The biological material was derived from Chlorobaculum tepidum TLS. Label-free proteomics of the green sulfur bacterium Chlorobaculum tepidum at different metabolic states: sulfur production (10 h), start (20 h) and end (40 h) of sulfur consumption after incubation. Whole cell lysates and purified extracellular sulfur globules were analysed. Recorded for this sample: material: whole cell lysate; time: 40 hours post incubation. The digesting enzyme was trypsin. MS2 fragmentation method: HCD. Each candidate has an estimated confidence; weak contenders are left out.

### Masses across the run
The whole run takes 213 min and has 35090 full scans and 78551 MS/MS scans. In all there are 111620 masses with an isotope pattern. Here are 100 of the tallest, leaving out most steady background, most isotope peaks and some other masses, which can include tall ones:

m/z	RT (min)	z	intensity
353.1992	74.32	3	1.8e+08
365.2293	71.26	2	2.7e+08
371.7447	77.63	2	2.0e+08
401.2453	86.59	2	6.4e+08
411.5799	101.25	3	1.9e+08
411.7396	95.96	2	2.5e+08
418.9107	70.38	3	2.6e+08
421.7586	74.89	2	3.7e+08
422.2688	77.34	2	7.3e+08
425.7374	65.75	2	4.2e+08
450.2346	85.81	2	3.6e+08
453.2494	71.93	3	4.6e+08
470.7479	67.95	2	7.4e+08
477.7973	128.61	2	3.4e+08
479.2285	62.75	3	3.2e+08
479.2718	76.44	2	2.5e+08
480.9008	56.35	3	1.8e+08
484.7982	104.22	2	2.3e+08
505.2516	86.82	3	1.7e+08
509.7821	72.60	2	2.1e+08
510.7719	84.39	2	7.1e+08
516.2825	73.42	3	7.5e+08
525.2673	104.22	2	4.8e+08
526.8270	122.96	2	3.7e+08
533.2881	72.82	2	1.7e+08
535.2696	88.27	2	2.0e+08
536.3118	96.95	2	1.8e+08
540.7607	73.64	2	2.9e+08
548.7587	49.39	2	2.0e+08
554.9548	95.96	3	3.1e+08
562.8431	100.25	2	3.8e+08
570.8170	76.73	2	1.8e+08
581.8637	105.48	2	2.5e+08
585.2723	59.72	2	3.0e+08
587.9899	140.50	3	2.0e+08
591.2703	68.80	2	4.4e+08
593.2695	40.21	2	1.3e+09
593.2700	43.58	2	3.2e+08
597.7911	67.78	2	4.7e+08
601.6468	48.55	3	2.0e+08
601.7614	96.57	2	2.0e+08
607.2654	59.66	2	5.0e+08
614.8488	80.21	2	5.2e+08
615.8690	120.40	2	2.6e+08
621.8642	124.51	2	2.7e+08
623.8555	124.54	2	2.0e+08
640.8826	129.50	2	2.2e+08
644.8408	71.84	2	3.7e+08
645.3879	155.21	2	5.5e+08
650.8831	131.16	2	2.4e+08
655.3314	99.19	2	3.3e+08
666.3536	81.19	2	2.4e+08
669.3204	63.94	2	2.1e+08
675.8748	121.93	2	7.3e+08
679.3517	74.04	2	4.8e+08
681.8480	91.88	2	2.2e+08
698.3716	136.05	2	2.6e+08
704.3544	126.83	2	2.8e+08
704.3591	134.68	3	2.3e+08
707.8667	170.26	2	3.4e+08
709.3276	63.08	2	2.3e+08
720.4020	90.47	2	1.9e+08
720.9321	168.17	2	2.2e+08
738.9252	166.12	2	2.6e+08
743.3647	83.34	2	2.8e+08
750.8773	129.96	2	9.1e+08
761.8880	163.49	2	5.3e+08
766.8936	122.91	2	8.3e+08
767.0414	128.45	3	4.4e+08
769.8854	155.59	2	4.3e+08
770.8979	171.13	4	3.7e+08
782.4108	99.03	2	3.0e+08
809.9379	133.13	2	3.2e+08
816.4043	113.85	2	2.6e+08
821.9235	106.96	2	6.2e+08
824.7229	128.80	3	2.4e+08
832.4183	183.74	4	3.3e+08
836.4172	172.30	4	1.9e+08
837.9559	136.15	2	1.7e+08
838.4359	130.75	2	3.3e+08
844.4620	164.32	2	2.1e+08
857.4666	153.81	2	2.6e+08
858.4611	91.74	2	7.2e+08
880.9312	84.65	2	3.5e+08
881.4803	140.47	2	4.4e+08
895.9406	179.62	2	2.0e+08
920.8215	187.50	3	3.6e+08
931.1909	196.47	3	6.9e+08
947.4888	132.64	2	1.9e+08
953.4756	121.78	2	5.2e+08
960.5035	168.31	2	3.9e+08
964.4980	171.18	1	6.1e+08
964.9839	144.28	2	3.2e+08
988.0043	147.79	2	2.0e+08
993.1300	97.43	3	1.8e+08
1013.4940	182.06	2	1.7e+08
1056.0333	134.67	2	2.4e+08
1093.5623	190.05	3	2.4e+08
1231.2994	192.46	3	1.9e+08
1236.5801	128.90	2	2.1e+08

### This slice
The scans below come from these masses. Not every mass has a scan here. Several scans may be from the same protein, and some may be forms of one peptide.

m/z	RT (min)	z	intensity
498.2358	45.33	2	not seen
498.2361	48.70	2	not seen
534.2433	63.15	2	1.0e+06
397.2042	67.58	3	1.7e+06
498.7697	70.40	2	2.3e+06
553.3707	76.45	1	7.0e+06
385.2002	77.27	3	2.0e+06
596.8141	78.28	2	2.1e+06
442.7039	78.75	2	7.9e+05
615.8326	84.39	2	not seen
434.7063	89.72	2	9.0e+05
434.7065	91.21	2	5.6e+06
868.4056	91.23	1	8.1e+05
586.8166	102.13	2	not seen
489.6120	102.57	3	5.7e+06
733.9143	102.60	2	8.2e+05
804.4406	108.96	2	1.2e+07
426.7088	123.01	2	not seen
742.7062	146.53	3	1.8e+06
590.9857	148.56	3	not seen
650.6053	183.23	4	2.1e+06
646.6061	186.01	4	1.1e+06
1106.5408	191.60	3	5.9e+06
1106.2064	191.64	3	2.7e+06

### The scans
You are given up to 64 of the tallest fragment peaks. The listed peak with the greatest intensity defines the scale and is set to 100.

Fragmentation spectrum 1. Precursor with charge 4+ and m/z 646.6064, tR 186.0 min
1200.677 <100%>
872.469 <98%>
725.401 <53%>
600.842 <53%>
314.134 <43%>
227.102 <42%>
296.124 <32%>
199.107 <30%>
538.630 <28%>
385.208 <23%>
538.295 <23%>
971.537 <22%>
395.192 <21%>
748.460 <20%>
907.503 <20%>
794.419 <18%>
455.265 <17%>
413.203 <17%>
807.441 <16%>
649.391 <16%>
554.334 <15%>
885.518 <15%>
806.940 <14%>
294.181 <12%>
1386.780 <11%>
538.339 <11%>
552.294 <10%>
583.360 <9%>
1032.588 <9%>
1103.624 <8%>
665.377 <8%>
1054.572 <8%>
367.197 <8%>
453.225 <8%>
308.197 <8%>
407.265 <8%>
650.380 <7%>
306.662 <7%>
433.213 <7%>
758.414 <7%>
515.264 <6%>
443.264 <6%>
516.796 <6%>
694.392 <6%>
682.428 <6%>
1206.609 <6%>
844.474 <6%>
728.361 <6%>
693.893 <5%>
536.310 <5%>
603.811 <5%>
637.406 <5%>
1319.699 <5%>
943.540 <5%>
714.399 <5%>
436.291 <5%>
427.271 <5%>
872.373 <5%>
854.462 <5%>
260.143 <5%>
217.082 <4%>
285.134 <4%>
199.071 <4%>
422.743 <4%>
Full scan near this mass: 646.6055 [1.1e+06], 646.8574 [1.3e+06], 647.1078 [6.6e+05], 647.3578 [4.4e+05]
Ranking:
#1 ASMKPPLFVPESVPAFHVLELFK - very high, 99%
Source protein: CBS domain protein (CT2000, Q8KAZ8)
Peak labels: 199.071 ES-H2O internal, 199.107 PE-CO internal, 217.082 ES internal, 227.102 PE internal, 260.143 y4-NH3++, 285.134 FH internal, 294.181 y2, 296.124 PES-H2O internal, 306.662 b6++, 308.197 PPL internal, 314.134 PES internal, 407.265 y3, 413.203 VPES internal, 436.291 KPPL internal, 443.264 y7++, 453.225 PAFH internal, 455.265 PPLF internal, 515.264 b5, 516.796 y8++, 536.310 y4, 538.295 y14+++, 538.630 y14+++ isotope, 552.294 PAFHV internal, 554.334 PPLFV internal, 600.842 y10++, 649.391 y5, 650.380 y11++, 665.377 PAFHVL internal, 693.893 y12++, 694.392 y12++ isotope, 725.401 b7, 748.460 y6, 758.414 y13++, 806.940 y14++, 807.441 y14++ isotope, 844.474 a8, 854.462 b8-H2O, 872.469 b8, 885.518 y7, 943.540 a9, 971.537 b9, 1032.588 y8, 1103.624 y9, 1200.677 y10, 1386.780 y12

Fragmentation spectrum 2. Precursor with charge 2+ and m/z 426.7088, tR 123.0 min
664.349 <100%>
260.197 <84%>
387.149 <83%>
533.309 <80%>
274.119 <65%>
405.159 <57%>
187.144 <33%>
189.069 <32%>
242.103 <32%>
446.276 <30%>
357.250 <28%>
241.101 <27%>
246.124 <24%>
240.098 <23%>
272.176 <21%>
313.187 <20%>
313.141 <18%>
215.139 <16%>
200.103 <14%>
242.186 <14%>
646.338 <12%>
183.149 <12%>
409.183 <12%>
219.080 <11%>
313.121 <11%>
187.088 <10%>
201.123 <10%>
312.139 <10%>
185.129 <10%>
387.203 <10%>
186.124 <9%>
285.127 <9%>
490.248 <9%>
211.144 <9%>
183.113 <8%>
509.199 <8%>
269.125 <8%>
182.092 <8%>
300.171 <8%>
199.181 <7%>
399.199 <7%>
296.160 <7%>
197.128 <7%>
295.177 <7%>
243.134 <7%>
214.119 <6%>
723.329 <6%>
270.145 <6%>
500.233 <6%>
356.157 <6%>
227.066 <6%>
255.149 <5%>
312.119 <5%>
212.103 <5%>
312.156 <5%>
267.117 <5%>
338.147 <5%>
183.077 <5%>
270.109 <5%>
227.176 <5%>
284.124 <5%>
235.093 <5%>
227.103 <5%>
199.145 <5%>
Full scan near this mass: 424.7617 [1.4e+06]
Ranking:
#1 GMMSWLK - very high, 98%
Source protein: Ketol-acid reductoisomerase (NADP(+)) (ilvC, Q8KER7)
Peak labels: 189.069 b2, 242.186 y2-H2O, 260.197 y2, 387.149 MSW-H2O internal, 387.203 SWL internal, 405.159 MSW internal, 446.276 y3, 533.309 y4, 646.338 y5-H2O, 664.349 y5

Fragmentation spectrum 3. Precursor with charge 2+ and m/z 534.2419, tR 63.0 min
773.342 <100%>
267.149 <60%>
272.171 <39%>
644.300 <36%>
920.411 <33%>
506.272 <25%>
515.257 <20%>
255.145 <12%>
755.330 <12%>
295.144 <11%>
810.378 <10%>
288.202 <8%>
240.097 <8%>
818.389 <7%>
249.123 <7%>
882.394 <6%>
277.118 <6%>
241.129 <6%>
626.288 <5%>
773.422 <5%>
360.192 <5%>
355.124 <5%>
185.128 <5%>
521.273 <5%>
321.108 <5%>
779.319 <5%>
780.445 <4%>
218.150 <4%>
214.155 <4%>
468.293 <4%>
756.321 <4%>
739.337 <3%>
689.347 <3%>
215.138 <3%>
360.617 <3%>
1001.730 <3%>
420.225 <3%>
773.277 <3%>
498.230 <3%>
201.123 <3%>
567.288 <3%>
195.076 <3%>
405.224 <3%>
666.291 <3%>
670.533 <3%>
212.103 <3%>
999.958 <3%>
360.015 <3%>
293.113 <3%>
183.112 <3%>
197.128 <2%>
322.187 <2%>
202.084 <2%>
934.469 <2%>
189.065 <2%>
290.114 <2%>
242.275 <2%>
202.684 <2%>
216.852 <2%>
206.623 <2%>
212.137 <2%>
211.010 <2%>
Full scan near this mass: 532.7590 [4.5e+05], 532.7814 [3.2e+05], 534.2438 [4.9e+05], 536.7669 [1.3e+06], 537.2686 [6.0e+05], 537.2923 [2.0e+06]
Ranking:
#1 FFEENEPR - very high, 99%
Source protein: CBS domain protein (CT2000, Q8KAZ8)
Peak labels: 249.123 FE-CO internal, 255.145 y2-NH3, 267.149 a2, 272.171 y2, 277.118 FE internal, 295.144 b2, 498.230 y4-NH3, 515.257 y4, 626.288 y5-H2O, 644.300 y5, 755.330 y6-H2O, 756.321 y6-NH3, 773.342 y6, 920.411 y7

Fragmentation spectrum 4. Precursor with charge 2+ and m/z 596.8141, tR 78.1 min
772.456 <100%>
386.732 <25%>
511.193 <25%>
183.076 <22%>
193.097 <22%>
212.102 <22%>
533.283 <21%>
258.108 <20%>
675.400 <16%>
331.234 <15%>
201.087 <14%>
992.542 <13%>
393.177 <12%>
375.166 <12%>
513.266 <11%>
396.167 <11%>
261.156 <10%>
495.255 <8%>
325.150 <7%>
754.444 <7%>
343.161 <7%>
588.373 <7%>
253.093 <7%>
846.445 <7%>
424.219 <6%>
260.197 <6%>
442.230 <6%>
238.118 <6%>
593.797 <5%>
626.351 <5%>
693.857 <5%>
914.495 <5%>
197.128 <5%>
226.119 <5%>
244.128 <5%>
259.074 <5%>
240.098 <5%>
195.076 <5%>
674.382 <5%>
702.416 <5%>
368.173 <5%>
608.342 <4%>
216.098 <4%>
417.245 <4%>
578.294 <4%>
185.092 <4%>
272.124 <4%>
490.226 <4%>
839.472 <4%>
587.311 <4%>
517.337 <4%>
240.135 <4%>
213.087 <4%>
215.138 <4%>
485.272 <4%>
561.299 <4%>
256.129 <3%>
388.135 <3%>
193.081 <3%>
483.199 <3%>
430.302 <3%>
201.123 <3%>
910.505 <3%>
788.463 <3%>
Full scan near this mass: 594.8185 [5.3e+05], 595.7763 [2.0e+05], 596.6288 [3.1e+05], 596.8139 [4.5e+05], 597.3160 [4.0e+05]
Ranking:
#1 EAGYPSASVALK - very high, 99%
Source protein: CBS domain protein (CT2000, Q8KAZ8)
Peak labels: 183.076 b2-H2O, 185.092 PS internal, 201.087 b2, 238.118 PSA-H2O internal, 240.098 b3-H2O, 256.129 PSA internal, 258.108 b3, 260.197 y2, 331.234 y3, 343.161 PSAS internal, 386.732 y8++, 430.302 y4, 442.230 PSASV internal, 513.266 PSASVA internal, 517.337 y5, 588.373 y6, 675.400 y7, 754.444 y8-H2O, 772.456 y8, 992.542 y10

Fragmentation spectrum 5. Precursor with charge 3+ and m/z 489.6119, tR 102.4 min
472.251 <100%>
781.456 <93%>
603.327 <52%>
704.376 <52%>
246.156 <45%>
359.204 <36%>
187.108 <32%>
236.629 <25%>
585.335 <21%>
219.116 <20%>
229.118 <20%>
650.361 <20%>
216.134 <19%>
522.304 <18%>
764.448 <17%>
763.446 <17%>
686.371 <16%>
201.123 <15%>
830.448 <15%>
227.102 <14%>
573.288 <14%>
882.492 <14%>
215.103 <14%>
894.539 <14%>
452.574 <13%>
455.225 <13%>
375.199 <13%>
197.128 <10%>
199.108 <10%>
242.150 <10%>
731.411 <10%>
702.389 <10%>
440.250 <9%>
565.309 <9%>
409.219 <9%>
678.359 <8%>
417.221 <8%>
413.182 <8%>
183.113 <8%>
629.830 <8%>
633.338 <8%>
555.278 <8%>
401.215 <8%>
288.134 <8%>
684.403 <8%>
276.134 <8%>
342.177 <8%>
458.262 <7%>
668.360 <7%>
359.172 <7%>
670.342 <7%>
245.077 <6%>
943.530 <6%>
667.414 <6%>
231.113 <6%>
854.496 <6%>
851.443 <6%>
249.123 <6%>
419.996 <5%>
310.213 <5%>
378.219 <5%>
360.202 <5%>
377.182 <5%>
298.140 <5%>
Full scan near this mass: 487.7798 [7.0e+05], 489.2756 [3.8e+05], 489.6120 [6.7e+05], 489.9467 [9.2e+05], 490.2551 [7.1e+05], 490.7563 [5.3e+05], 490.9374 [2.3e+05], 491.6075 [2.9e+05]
Ranking:
#1 IDESKLPVLPEAR - very high, 99%
Source protein: Thiamine-monophosphate kinase (thiL, Q8KFX1)
Peak labels: 197.128 PV internal, 199.108 PE-CO internal, 201.123 a2, 216.134 SK internal, 227.102 PE internal, 229.118 b2, 236.629 y4++, 245.077 DE internal, 246.156 y2, 298.140 PEA internal, 310.213 LPV internal, 375.199 y3, 455.225 y4-NH3, 458.262 ESKL internal, 472.251 y4, 555.278 b5-H2O, 573.288 b5, 585.335 y5, 668.360 b6-H2O, 684.403 y6, 686.371 b6, 763.446 y7-H2O, 781.456 y7, 854.496 a8, 882.492 b8, 894.539 y8

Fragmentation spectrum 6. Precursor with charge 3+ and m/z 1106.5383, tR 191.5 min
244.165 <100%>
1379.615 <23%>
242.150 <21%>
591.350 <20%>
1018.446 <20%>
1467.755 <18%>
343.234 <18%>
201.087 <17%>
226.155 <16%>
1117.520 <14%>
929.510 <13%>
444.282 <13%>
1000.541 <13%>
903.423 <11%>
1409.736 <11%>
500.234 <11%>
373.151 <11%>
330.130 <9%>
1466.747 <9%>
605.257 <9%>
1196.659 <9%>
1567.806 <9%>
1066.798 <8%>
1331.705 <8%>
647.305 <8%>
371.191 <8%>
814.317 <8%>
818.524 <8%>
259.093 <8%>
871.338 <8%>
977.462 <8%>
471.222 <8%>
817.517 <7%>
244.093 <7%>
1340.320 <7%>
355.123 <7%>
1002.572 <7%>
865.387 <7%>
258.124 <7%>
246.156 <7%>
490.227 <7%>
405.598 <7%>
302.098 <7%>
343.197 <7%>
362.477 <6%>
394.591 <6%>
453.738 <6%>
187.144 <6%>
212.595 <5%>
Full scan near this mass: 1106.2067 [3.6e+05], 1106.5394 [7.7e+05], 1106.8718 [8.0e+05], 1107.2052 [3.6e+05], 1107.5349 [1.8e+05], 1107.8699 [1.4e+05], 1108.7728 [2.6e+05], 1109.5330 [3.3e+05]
Ranking:
#1 AVAEEFQQDVFDWALTGGEDYQLLFTVPK picked at isotope +1 - very high, 99%
Source protein: Thiamine-monophosphate kinase (thiL, Q8KFX1)
Peak labels: 201.087 AE internal, 226.155 y2-H2O, 242.150 b3, 244.093 QD internal, 244.165 y2, 258.124 WA internal, 259.093 EE internal, 302.098 GED internal, 330.130 AEE internal, 343.197 a4, 343.234 y3, 371.191 b4, 373.151 DWA internal, 444.282 y4, 471.222 QQDV internal, 490.227 QDVF internal, 500.234 b5, 591.350 y5, 647.305 b6, 817.517 y7, 818.524 y7 isotope, 903.423 b8, 1018.446 b9, 1117.520 b10, 1379.615 b12, 1409.736 y12, 1466.747 y13, 1467.755 y13 isotope, 1567.806 y14

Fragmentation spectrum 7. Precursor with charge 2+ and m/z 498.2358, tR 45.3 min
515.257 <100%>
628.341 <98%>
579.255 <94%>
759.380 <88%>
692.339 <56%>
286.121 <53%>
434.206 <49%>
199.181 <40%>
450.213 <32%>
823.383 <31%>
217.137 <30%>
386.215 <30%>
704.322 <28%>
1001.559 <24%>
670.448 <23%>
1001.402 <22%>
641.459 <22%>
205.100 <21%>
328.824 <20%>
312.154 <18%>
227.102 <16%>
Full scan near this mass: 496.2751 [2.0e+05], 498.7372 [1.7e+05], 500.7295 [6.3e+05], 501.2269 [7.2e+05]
Ranking:
#1 ATMIEQM[Oxidation]R - very high, 99%
Source protein: Thiamine-monophosphate kinase (thiL, Q8KFX1)
Peak labels: 286.121 b3-H2O, 386.215 y3-CH4SO, 450.213 y3, 515.257 y4-CH4SO, 579.255 y4, 628.341 y5-CH4SO, 692.339 y5, 759.380 y6-CH4SO, 823.383 y6

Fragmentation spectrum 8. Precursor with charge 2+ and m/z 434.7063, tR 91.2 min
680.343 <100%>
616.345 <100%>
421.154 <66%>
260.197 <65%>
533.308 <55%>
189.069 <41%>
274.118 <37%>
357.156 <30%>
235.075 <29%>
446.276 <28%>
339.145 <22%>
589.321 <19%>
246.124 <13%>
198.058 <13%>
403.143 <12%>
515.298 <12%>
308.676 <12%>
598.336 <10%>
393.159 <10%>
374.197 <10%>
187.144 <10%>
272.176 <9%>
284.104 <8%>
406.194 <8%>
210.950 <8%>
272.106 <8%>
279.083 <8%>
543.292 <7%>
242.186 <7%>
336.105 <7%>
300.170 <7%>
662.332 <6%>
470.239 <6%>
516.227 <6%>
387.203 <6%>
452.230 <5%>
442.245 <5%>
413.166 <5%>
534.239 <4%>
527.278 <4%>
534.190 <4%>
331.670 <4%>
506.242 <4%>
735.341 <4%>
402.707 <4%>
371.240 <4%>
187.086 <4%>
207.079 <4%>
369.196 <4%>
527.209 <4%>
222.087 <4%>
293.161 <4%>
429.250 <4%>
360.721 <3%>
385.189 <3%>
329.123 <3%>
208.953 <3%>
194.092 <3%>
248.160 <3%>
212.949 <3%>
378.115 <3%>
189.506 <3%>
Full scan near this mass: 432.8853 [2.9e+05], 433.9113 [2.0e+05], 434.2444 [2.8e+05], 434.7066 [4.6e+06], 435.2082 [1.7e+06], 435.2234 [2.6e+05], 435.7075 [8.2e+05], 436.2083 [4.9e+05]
Compared with scan 2, the neutral mass is about 16.00 Da heavier. Shared peaks include that scan's b2, y2, y3 and y4. Shifted by that mass: that scan's y5 to 680.343.
Ranking:
#1 GMM[Oxidation]SWLK - very high, 99%
Source protein: Ketol-acid reductoisomerase (NADP(+)) (ilvC, Q8KER7)
Peak labels: 189.069 b2, 242.186 y2-H2O, 260.197 y2, 272.106 b3-CH4SO, 331.670 y5-H2O++, 336.105 b3, 374.197 y6-CH4SO++, 387.203 SWL internal, 402.707 parent-CH4SO++, 403.143 M[Oxidation]SW-H2O internal, 406.194 y6++, 421.154 M[Oxidation]SW internal, 429.250 y3-NH3, 446.276 y3, 515.298 y4-H2O, 533.308 y4, 534.239 M[Oxidation]SWL internal, 616.345 y5-CH4SO, 662.332 y5-H2O, 680.343 y5

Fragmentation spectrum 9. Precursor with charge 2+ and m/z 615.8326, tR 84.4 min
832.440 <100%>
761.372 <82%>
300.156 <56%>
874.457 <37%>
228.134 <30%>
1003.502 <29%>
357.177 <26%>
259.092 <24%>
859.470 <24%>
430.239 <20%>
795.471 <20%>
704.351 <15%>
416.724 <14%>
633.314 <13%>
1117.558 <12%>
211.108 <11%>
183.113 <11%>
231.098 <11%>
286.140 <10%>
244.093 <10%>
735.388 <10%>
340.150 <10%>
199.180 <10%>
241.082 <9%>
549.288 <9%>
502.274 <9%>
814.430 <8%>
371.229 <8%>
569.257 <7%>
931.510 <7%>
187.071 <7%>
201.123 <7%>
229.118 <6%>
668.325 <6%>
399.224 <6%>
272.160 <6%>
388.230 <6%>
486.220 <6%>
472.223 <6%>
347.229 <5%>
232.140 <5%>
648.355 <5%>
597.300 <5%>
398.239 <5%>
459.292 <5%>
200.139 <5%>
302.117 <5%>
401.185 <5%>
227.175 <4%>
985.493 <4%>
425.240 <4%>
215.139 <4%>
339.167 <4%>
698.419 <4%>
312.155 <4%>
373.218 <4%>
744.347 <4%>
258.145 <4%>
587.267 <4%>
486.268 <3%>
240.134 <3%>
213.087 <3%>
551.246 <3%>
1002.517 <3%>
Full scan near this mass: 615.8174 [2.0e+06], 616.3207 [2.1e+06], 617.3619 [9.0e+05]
Ranking:
#1 LGEVPSVSDTVK - very high, 99%
Source protein: CBS domain protein (CT2000, Q8KAZ8)
Peak labels: 272.160 a3, 286.140 GEV internal, 300.156 b3, 347.229 y3, 371.229 a4, 399.224 b4, 416.724 y8++, 486.220 PSVSD internal, 549.288 y5, 587.267 PSVSDT internal, 648.355 y6, 735.388 y7, 814.430 y8-H2O, 832.440 y8, 931.510 y9
Probable second peptide in the scan: LNELGAMNGVGR (2+, m/z 615.82): 228.134 b2, 232.140 y2, 357.177 b3, 388.230 y4, 502.274 y5, 633.314 y6, 704.351 y7, 761.372 y8, 874.457 y9, 1003.502 y10

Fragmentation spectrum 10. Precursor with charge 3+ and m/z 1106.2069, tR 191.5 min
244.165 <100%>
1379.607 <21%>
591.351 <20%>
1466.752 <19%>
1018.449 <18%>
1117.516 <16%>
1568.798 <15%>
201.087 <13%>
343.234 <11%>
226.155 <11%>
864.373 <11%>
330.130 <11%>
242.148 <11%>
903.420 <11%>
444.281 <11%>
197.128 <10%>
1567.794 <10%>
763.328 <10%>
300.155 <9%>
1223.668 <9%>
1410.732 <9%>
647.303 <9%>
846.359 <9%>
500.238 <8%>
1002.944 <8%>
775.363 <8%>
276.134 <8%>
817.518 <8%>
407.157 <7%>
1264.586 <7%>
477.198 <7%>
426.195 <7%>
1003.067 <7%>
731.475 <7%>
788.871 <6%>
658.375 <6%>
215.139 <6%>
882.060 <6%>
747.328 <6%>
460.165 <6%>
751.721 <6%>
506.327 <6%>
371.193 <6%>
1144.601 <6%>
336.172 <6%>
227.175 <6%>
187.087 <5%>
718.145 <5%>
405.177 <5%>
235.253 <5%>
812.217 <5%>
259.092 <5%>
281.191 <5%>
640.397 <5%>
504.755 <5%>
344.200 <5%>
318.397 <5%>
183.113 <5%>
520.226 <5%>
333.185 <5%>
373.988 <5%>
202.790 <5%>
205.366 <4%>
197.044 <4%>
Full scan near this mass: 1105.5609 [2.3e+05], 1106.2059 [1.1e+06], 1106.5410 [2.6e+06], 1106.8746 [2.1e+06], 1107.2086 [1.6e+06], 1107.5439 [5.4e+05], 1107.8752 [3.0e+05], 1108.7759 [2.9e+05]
Ranking:
#1 AVAEEFQQDVFDWALTGGEDYQLLFTVPK - very high, 99%
Source protein: Thiamine-monophosphate kinase (thiL, Q8KFX1)
Peak labels: 197.128 VP internal, 201.087 AE internal, 215.139 LT internal, 226.155 y2-H2O, 227.175 LL internal, 242.148 b3, 244.165 y2, 259.092 EE internal, 276.134 FQ internal, 300.155 VAE internal, 330.130 AEE internal, 343.234 y3, 371.193 b4, 405.177 EFQ internal, 407.157 DYQ internal, 444.281 y4, 477.198 AEEF internal, 500.238 b5, 591.351 y5, 647.303 b6, 775.363 b7, 817.518 y7, 903.420 b8, 1018.449 b9, 1117.516 b10, 1223.668 y10, 1264.586 b11, 1379.607 b12, 1466.752 y13, 1567.794 y14, 1568.798 y14 isotope

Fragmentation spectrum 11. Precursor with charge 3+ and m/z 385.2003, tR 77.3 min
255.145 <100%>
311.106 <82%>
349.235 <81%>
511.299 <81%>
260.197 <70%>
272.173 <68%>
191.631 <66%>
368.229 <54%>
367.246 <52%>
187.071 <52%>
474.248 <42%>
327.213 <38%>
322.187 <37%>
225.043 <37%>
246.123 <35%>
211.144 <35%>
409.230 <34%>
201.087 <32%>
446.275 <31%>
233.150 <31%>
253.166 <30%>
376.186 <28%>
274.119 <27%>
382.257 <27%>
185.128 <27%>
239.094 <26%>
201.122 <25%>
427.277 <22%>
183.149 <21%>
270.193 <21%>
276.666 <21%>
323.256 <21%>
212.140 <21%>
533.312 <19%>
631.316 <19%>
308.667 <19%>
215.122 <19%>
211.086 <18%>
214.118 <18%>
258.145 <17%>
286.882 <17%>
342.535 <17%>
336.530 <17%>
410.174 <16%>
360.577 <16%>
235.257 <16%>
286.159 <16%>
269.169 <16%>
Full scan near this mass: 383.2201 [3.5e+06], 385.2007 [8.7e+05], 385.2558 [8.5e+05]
Relative to scan 8, this peptide measures about 285.18 Da heavier. The peaks in common include that scan's y2, y3 and y4. Shifted by that mass: scan 8's b2 to 474.248 (b4 here).
Ranking:
#1 LRGM[Oxidation]M[Oxidation]SWLK - very high, 99%
Source protein: Ketol-acid reductoisomerase (NADP(+)) (ilvC, Q8KER7)
Peak labels: 253.166 b2-NH3, 260.197 y2, 270.193 b2, 327.213 b3, 446.275 y3, 474.248 b4, 533.312 y4

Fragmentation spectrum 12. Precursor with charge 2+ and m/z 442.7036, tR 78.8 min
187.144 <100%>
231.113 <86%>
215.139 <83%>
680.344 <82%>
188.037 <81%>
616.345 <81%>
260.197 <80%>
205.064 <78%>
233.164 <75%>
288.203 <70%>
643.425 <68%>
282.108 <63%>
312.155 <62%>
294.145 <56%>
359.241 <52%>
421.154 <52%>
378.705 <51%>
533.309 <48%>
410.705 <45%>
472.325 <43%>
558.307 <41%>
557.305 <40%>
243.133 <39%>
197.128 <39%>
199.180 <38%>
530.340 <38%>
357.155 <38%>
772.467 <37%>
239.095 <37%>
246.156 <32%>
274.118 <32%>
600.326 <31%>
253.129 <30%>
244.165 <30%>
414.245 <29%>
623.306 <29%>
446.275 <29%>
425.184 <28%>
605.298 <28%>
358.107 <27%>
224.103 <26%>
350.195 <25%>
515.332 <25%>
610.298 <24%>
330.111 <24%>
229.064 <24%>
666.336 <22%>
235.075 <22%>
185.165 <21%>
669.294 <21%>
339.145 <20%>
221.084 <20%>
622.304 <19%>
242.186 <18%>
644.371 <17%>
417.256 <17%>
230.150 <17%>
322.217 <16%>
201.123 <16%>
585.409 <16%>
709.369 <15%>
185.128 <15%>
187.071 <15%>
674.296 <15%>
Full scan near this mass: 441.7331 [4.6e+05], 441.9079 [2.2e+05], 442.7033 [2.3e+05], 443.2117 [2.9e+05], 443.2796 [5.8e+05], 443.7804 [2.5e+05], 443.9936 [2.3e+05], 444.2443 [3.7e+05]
Compared with scan 8, the neutral mass is about 15.99 Da heavier. Shared peaks include scan 8's y2, y3, y4 and y5. Moved by the same mass: that scan's b2 to 205.064.
Ranking:
#1 GM[Oxidation]M[Oxidation]SWLK - high, 90%
Source protein: Ketol-acid reductoisomerase (NADP(+)) (ilvC, Q8KER7)
Peak labels: 205.064 b2, 242.186 y2-H2O, 260.197 y2, 410.705 parent-CH4SO++, 446.275 y3, 533.309 y4, 616.345 y5-CH4SO, 674.296 b6-CH4SO, 680.344 y5

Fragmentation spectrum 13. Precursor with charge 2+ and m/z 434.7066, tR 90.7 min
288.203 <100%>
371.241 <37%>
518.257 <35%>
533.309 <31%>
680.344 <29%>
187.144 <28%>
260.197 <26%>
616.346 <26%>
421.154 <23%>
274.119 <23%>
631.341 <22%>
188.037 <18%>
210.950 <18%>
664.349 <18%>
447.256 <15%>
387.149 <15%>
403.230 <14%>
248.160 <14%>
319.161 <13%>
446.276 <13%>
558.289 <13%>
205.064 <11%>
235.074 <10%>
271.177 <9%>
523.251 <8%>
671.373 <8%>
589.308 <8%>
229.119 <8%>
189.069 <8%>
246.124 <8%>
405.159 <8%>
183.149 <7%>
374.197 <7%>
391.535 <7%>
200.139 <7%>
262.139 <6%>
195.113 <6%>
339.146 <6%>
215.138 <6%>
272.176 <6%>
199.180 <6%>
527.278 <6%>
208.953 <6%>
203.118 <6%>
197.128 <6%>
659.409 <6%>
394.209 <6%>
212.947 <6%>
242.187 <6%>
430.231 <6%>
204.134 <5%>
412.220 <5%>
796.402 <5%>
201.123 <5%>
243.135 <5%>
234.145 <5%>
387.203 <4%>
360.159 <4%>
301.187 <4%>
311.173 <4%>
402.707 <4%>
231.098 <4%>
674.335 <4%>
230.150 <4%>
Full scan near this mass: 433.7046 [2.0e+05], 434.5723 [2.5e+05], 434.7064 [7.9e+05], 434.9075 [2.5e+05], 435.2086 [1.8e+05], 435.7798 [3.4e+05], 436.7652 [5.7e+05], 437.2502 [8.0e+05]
Same precursor as scan 8. A modification may sit on another residue here, which would move the fragments between the two sites. Recurring here: scan 8's y2, y3 and y4.
Ranking:
#1 GM[Oxidation]MSWLK - moderate, 75%
#2 GMM[Oxidation]SWLK - very low, 10%
The site of the modification is ambiguous.
Source protein: Ketol-acid reductoisomerase (NADP(+)) (ilvC, Q8KER7)
Peak labels under the best match: 205.064 b2, 242.187 y2-H2O, 260.197 y2, 402.707 parent-CH4SO++, 446.276 y3, 533.309 y4, 664.349 y5

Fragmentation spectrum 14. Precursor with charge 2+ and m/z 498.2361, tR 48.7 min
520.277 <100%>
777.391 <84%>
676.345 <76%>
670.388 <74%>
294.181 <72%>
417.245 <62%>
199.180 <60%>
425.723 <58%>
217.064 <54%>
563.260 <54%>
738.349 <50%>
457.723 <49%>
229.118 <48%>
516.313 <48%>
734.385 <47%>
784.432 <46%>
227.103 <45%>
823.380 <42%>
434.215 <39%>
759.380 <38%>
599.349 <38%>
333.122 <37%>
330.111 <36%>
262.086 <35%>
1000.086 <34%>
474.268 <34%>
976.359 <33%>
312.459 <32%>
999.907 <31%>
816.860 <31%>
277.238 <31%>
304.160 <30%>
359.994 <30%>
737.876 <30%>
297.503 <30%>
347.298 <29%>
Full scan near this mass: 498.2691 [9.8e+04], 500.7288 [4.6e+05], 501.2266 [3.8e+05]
Ranking:
#1 ATM[Oxidation]IEQMR - high, 90%
Source protein: Thiamine-monophosphate kinase (thiL, Q8KFX1)
Peak labels: 434.215 y3, 563.260 y4, 676.345 y5, 759.380 y6-CH4SO, 823.380 y6

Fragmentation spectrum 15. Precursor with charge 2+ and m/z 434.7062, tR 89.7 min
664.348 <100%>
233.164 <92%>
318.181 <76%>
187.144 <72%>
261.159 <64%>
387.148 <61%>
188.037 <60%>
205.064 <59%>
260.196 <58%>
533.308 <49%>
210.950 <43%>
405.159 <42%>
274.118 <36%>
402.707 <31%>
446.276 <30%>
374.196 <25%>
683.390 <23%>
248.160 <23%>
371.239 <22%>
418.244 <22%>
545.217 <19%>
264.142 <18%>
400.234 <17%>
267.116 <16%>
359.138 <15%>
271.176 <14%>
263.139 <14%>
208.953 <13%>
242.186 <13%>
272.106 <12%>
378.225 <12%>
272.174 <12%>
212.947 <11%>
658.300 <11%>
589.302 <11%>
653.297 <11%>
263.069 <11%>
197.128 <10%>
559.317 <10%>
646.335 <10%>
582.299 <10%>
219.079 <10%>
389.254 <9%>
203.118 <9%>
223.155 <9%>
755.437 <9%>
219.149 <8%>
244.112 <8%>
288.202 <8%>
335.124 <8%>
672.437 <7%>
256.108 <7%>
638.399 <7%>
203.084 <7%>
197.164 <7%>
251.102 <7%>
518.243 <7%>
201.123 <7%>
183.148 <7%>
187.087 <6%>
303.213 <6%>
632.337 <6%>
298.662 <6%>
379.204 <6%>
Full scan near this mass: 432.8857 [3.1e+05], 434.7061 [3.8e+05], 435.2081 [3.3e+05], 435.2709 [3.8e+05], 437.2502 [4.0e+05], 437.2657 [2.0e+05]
Same precursor as scan 8, but 2 min earlier. A modification may sit on another residue here, which would move the fragments between the two sites. Recurring here: scan 8's y2, y3 and y4.
Ranking:
#1 GM[Oxidation]MSWLK - very high, 99%
Source protein: Ketol-acid reductoisomerase (NADP(+)) (ilvC, Q8KER7)
Peak labels: 205.064 b2, 242.186 y2-H2O, 260.196 y2, 272.106 b3-CH4SO, 359.138 b4-CH4SO, 387.148 MSW-H2O internal, 402.707 parent-CH4SO++, 405.159 MSW internal, 446.276 y3, 518.243 MSWL internal, 533.308 y4, 545.217 b5-CH4SO, 646.335 y5-H2O, 658.300 b6-CH4SO, 664.348 y5

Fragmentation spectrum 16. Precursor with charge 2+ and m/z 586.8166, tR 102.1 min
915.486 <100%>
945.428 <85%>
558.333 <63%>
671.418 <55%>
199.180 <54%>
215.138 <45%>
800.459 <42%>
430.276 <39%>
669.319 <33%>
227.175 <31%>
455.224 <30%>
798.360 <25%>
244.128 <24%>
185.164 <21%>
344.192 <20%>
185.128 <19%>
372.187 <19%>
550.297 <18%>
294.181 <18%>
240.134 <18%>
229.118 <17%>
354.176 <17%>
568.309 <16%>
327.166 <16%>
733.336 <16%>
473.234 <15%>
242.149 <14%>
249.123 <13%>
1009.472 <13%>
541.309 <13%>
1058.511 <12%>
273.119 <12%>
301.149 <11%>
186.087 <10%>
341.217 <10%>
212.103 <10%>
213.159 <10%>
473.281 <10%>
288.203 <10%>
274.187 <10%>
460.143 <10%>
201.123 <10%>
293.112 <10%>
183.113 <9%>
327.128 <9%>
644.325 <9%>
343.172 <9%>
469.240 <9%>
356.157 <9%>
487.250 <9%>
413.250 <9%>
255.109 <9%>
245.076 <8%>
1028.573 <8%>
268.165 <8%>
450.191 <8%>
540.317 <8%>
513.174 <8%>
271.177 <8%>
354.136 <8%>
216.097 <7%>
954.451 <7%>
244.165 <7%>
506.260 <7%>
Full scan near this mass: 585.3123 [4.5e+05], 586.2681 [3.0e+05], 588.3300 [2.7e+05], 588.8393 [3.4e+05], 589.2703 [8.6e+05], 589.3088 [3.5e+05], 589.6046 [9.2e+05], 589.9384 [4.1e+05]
Ranking:
#1 GSLDELQGVVR - very high, 99%
Source protein: CBS domain protein (CT2000, Q8KAZ8)
Peak labels: 240.134 b3-H2O, 274.187 y2, 413.250 y4-NH3, 430.276 y4, 541.309 y5-NH3, 558.333 y5, 671.418 y6, 800.459 y7, 915.486 y8, 1028.573 y9
Probable second peptide in the scan: ILFEYETTR (2+, m/z 586.30): 227.175 b2, 669.319 y5, 798.360 y6, 945.428 y7, 1058.511 y8

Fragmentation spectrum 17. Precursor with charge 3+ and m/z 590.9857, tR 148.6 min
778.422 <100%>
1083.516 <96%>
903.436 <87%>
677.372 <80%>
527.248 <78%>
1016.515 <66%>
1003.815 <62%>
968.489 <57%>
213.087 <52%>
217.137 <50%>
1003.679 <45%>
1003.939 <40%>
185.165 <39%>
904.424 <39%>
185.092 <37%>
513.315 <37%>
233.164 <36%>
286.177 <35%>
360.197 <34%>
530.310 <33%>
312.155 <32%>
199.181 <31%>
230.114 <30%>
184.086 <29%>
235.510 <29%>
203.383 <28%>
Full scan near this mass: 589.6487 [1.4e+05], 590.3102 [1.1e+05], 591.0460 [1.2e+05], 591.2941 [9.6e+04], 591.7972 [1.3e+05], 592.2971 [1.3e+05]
Ranking: not identified

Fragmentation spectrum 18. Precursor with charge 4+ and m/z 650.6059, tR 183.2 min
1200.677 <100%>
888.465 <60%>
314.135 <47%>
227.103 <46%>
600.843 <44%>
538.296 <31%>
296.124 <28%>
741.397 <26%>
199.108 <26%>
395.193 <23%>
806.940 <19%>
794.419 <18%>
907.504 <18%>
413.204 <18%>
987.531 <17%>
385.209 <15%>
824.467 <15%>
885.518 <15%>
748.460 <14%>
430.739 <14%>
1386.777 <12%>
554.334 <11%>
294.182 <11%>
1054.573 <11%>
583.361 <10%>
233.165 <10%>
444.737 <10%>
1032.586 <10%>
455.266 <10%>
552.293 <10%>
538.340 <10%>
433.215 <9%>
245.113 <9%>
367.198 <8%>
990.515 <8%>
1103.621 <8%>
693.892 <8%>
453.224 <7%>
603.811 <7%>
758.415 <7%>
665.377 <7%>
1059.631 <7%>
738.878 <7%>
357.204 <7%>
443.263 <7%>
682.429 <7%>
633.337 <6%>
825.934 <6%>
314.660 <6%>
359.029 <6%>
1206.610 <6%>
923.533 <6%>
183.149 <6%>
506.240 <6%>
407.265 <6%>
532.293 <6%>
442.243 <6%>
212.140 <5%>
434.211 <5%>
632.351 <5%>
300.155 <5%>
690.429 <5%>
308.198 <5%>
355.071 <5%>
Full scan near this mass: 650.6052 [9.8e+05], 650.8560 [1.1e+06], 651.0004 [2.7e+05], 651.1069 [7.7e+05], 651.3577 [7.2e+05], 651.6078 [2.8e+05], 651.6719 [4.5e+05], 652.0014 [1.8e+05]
Compared with scan 1, the neutral mass is about 16.00 Da heavier. Shared peaks include that scan's y9, y10, y10++, y12, y12++, y13++, y14++ and y14+++. Moved by the same mass, divided by the ion's charge: scan 1's b6++ to 314.660, b7 to 741.397, b8 to 888.465, b9 to 987.531.
Ranking:
#1 ASM[Oxidation]KPPLFVPESVPAFHVLELFK - very high, 99%
Source protein: CBS domain protein (CT2000, Q8KAZ8)
Peak labels: 199.108 PE-CO internal, 227.103 PE internal, 294.182 y2, 296.124 PES-H2O internal, 308.198 PPL internal, 314.135 PES internal, 314.660 b6++, 407.265 y3, 413.204 VPES internal, 434.211 b4, 443.263 y7++, 444.737 b8++, 453.224 PAFH internal, 455.266 PPLF internal, 538.296 y14+++, 552.293 PAFHV internal, 554.334 PPLFV internal, 600.843 y10++, 665.377 PAFHVL internal, 693.892 y12++, 741.397 b7, 748.460 y6, 758.415 y13++, 806.940 y14++, 824.467 b8-CH4SO, 885.518 y7, 888.465 b8, 923.533 b9-CH4SO, 987.531 b9, 1032.586 y8, 1103.621 y9, 1200.677 y10, 1386.777 y12

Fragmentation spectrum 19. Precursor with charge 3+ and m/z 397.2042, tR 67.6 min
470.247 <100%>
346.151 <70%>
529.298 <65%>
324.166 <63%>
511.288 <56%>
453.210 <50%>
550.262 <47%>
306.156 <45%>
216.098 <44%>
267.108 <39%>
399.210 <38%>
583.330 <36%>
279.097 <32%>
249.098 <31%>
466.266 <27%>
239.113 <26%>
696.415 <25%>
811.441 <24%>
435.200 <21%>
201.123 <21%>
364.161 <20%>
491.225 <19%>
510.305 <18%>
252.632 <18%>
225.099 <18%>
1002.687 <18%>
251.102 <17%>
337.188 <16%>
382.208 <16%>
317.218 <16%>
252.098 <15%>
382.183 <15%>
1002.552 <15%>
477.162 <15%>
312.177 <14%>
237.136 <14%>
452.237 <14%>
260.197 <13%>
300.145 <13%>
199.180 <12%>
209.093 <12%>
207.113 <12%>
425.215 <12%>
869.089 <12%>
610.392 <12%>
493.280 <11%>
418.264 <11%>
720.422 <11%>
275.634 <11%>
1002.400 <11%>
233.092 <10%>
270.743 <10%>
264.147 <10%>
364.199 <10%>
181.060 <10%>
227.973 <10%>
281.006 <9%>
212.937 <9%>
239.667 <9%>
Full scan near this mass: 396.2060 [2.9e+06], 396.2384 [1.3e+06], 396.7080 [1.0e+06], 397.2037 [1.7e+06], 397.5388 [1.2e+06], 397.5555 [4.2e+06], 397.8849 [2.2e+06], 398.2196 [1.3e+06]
Ranking:
#1 SQYDLIASHR - very high, 99%
Source protein: Thiamine-monophosphate kinase (thiL, Q8KFX1)
Peak labels: 216.098 b2, 312.177 y2, 382.183 y3-NH3, 399.210 y3, 452.237 y4-H2O, 470.247 y4, 477.162 b4-NH3, 583.330 y5, 696.415 y6, 811.441 y7

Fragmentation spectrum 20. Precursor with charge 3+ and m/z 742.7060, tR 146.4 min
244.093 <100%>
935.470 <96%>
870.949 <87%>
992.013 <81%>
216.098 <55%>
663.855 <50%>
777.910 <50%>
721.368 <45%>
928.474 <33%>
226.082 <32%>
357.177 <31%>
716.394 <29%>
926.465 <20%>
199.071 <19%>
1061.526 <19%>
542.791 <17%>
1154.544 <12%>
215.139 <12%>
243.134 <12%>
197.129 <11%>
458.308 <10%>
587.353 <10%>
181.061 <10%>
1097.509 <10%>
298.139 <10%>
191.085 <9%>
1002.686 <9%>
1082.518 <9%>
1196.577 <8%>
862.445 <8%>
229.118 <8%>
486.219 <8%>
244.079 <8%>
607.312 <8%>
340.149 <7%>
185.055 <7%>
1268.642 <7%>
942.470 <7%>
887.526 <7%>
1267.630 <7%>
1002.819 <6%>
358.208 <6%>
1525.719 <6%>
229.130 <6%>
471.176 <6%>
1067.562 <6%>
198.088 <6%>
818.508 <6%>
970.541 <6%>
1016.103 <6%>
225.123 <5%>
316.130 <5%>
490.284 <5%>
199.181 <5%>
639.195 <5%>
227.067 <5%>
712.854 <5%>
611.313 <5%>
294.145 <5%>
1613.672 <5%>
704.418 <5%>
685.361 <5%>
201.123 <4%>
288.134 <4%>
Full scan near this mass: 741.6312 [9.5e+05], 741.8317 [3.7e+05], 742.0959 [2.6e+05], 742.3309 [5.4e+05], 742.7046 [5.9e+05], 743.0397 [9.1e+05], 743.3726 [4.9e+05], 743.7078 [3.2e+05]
Ranking:
#1 NEIEWLDLERPDEELVAR - very high, 99%
Source protein: CBS domain protein (CT2000, Q8KAZ8)
Peak labels: 201.123 LD-CO internal, 215.139 EI-CO internal, 216.098 a2, 225.123 EI-H2O internal, 226.082 b2-H2O, 227.067 b2-NH3, 229.118 LD internal, 229.130 y2-NH3, 243.134 EI internal, 244.093 b2, 288.134 EW-CO internal, 316.130 EW internal, 340.149 b3-NH3, 357.177 b3, 458.308 y4, 486.219 b4, 542.791 y9++, 587.353 y5, 607.312 y10++, 663.855 y11++, 712.854 y12-NH3++, 716.394 y6, 721.368 y12++, 777.910 y13++, 862.445 y14-NH3++, 870.949 y14++, 926.465 y15-H2O++, 928.474 y8, 935.470 y15++, 992.013 y16++

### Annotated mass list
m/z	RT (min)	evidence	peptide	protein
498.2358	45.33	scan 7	ATMIEQM[Oxidation]R	thiL
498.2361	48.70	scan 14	ATM[Oxidation]IEQMR	thiL
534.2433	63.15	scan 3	FFEENEPR	CBS domain protein (Q8KAZ8)
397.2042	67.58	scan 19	SQYDLIASHR	thiL
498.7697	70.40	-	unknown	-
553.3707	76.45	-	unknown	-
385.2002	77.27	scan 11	LRGM[Oxidation]M[Oxidation]SWLK	ilvC
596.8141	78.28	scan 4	EAGYPSASVALK	CBS domain protein (Q8KAZ8)
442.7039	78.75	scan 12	GM[Oxidation]M[Oxidation]SWLK	ilvC
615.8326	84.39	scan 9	LGEVPSVSDTVK	CBS domain protein (Q8KAZ8)
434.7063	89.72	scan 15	GM[Oxidation]MSWLK	ilvC
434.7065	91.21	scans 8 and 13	GMM[Oxidation]SWLK	ilvC
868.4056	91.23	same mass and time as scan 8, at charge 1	GMM[Oxidation]SWLK	ilvC
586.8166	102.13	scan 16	GSLDELQGVVR	CBS domain protein (Q8KAZ8)
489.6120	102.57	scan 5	IDESKLPVLPEAR	thiL
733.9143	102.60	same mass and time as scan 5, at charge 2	IDESKLPVLPEAR	thiL
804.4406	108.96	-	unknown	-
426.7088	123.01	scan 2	GMMSWLK	ilvC
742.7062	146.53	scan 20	NEIEWLDLERPDEELVAR	CBS domain protein (Q8KAZ8)
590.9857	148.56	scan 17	unknown	-
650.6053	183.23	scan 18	ASM[Oxidation]KPPLFVPESVPAFHVLELFK	CBS domain protein (Q8KAZ8)
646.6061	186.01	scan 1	ASMKPPLFVPESVPAFHVLELFK	CBS domain protein (Q8KAZ8)
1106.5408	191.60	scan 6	AVAEEFQQDVFDWALTGGEDYQLLFTVPK picked at isotope +1	thiL
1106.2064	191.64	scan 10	AVAEEFQQDVFDWALTGGEDYQLLFTVPK	thiL

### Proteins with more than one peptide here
- Scans 1, 3, 4, 9, 16, 18 and 20: 6 peptides of CBS domain protein (CT2000, Q8KAZ8). These scans cover residues 41-52, 224-241, 255-265, 286-308, 383-390 and 402-413 of its 448 residues.
- Scans 2, 8, 11, 12, 13 and 15: 2 peptides of Ketol-acid reductoisomerase (NADP(+)) (ilvC, Q8KER7). These scans cover residues 320-328 of its 330 residues.
- Scans 5, 6, 7, 10, 14 and 19: 4 peptides of Thiamine-monophosphate kinase (thiL, Q8KFX1). These scans cover residues 189-196 and 266-317 of its 356 residues.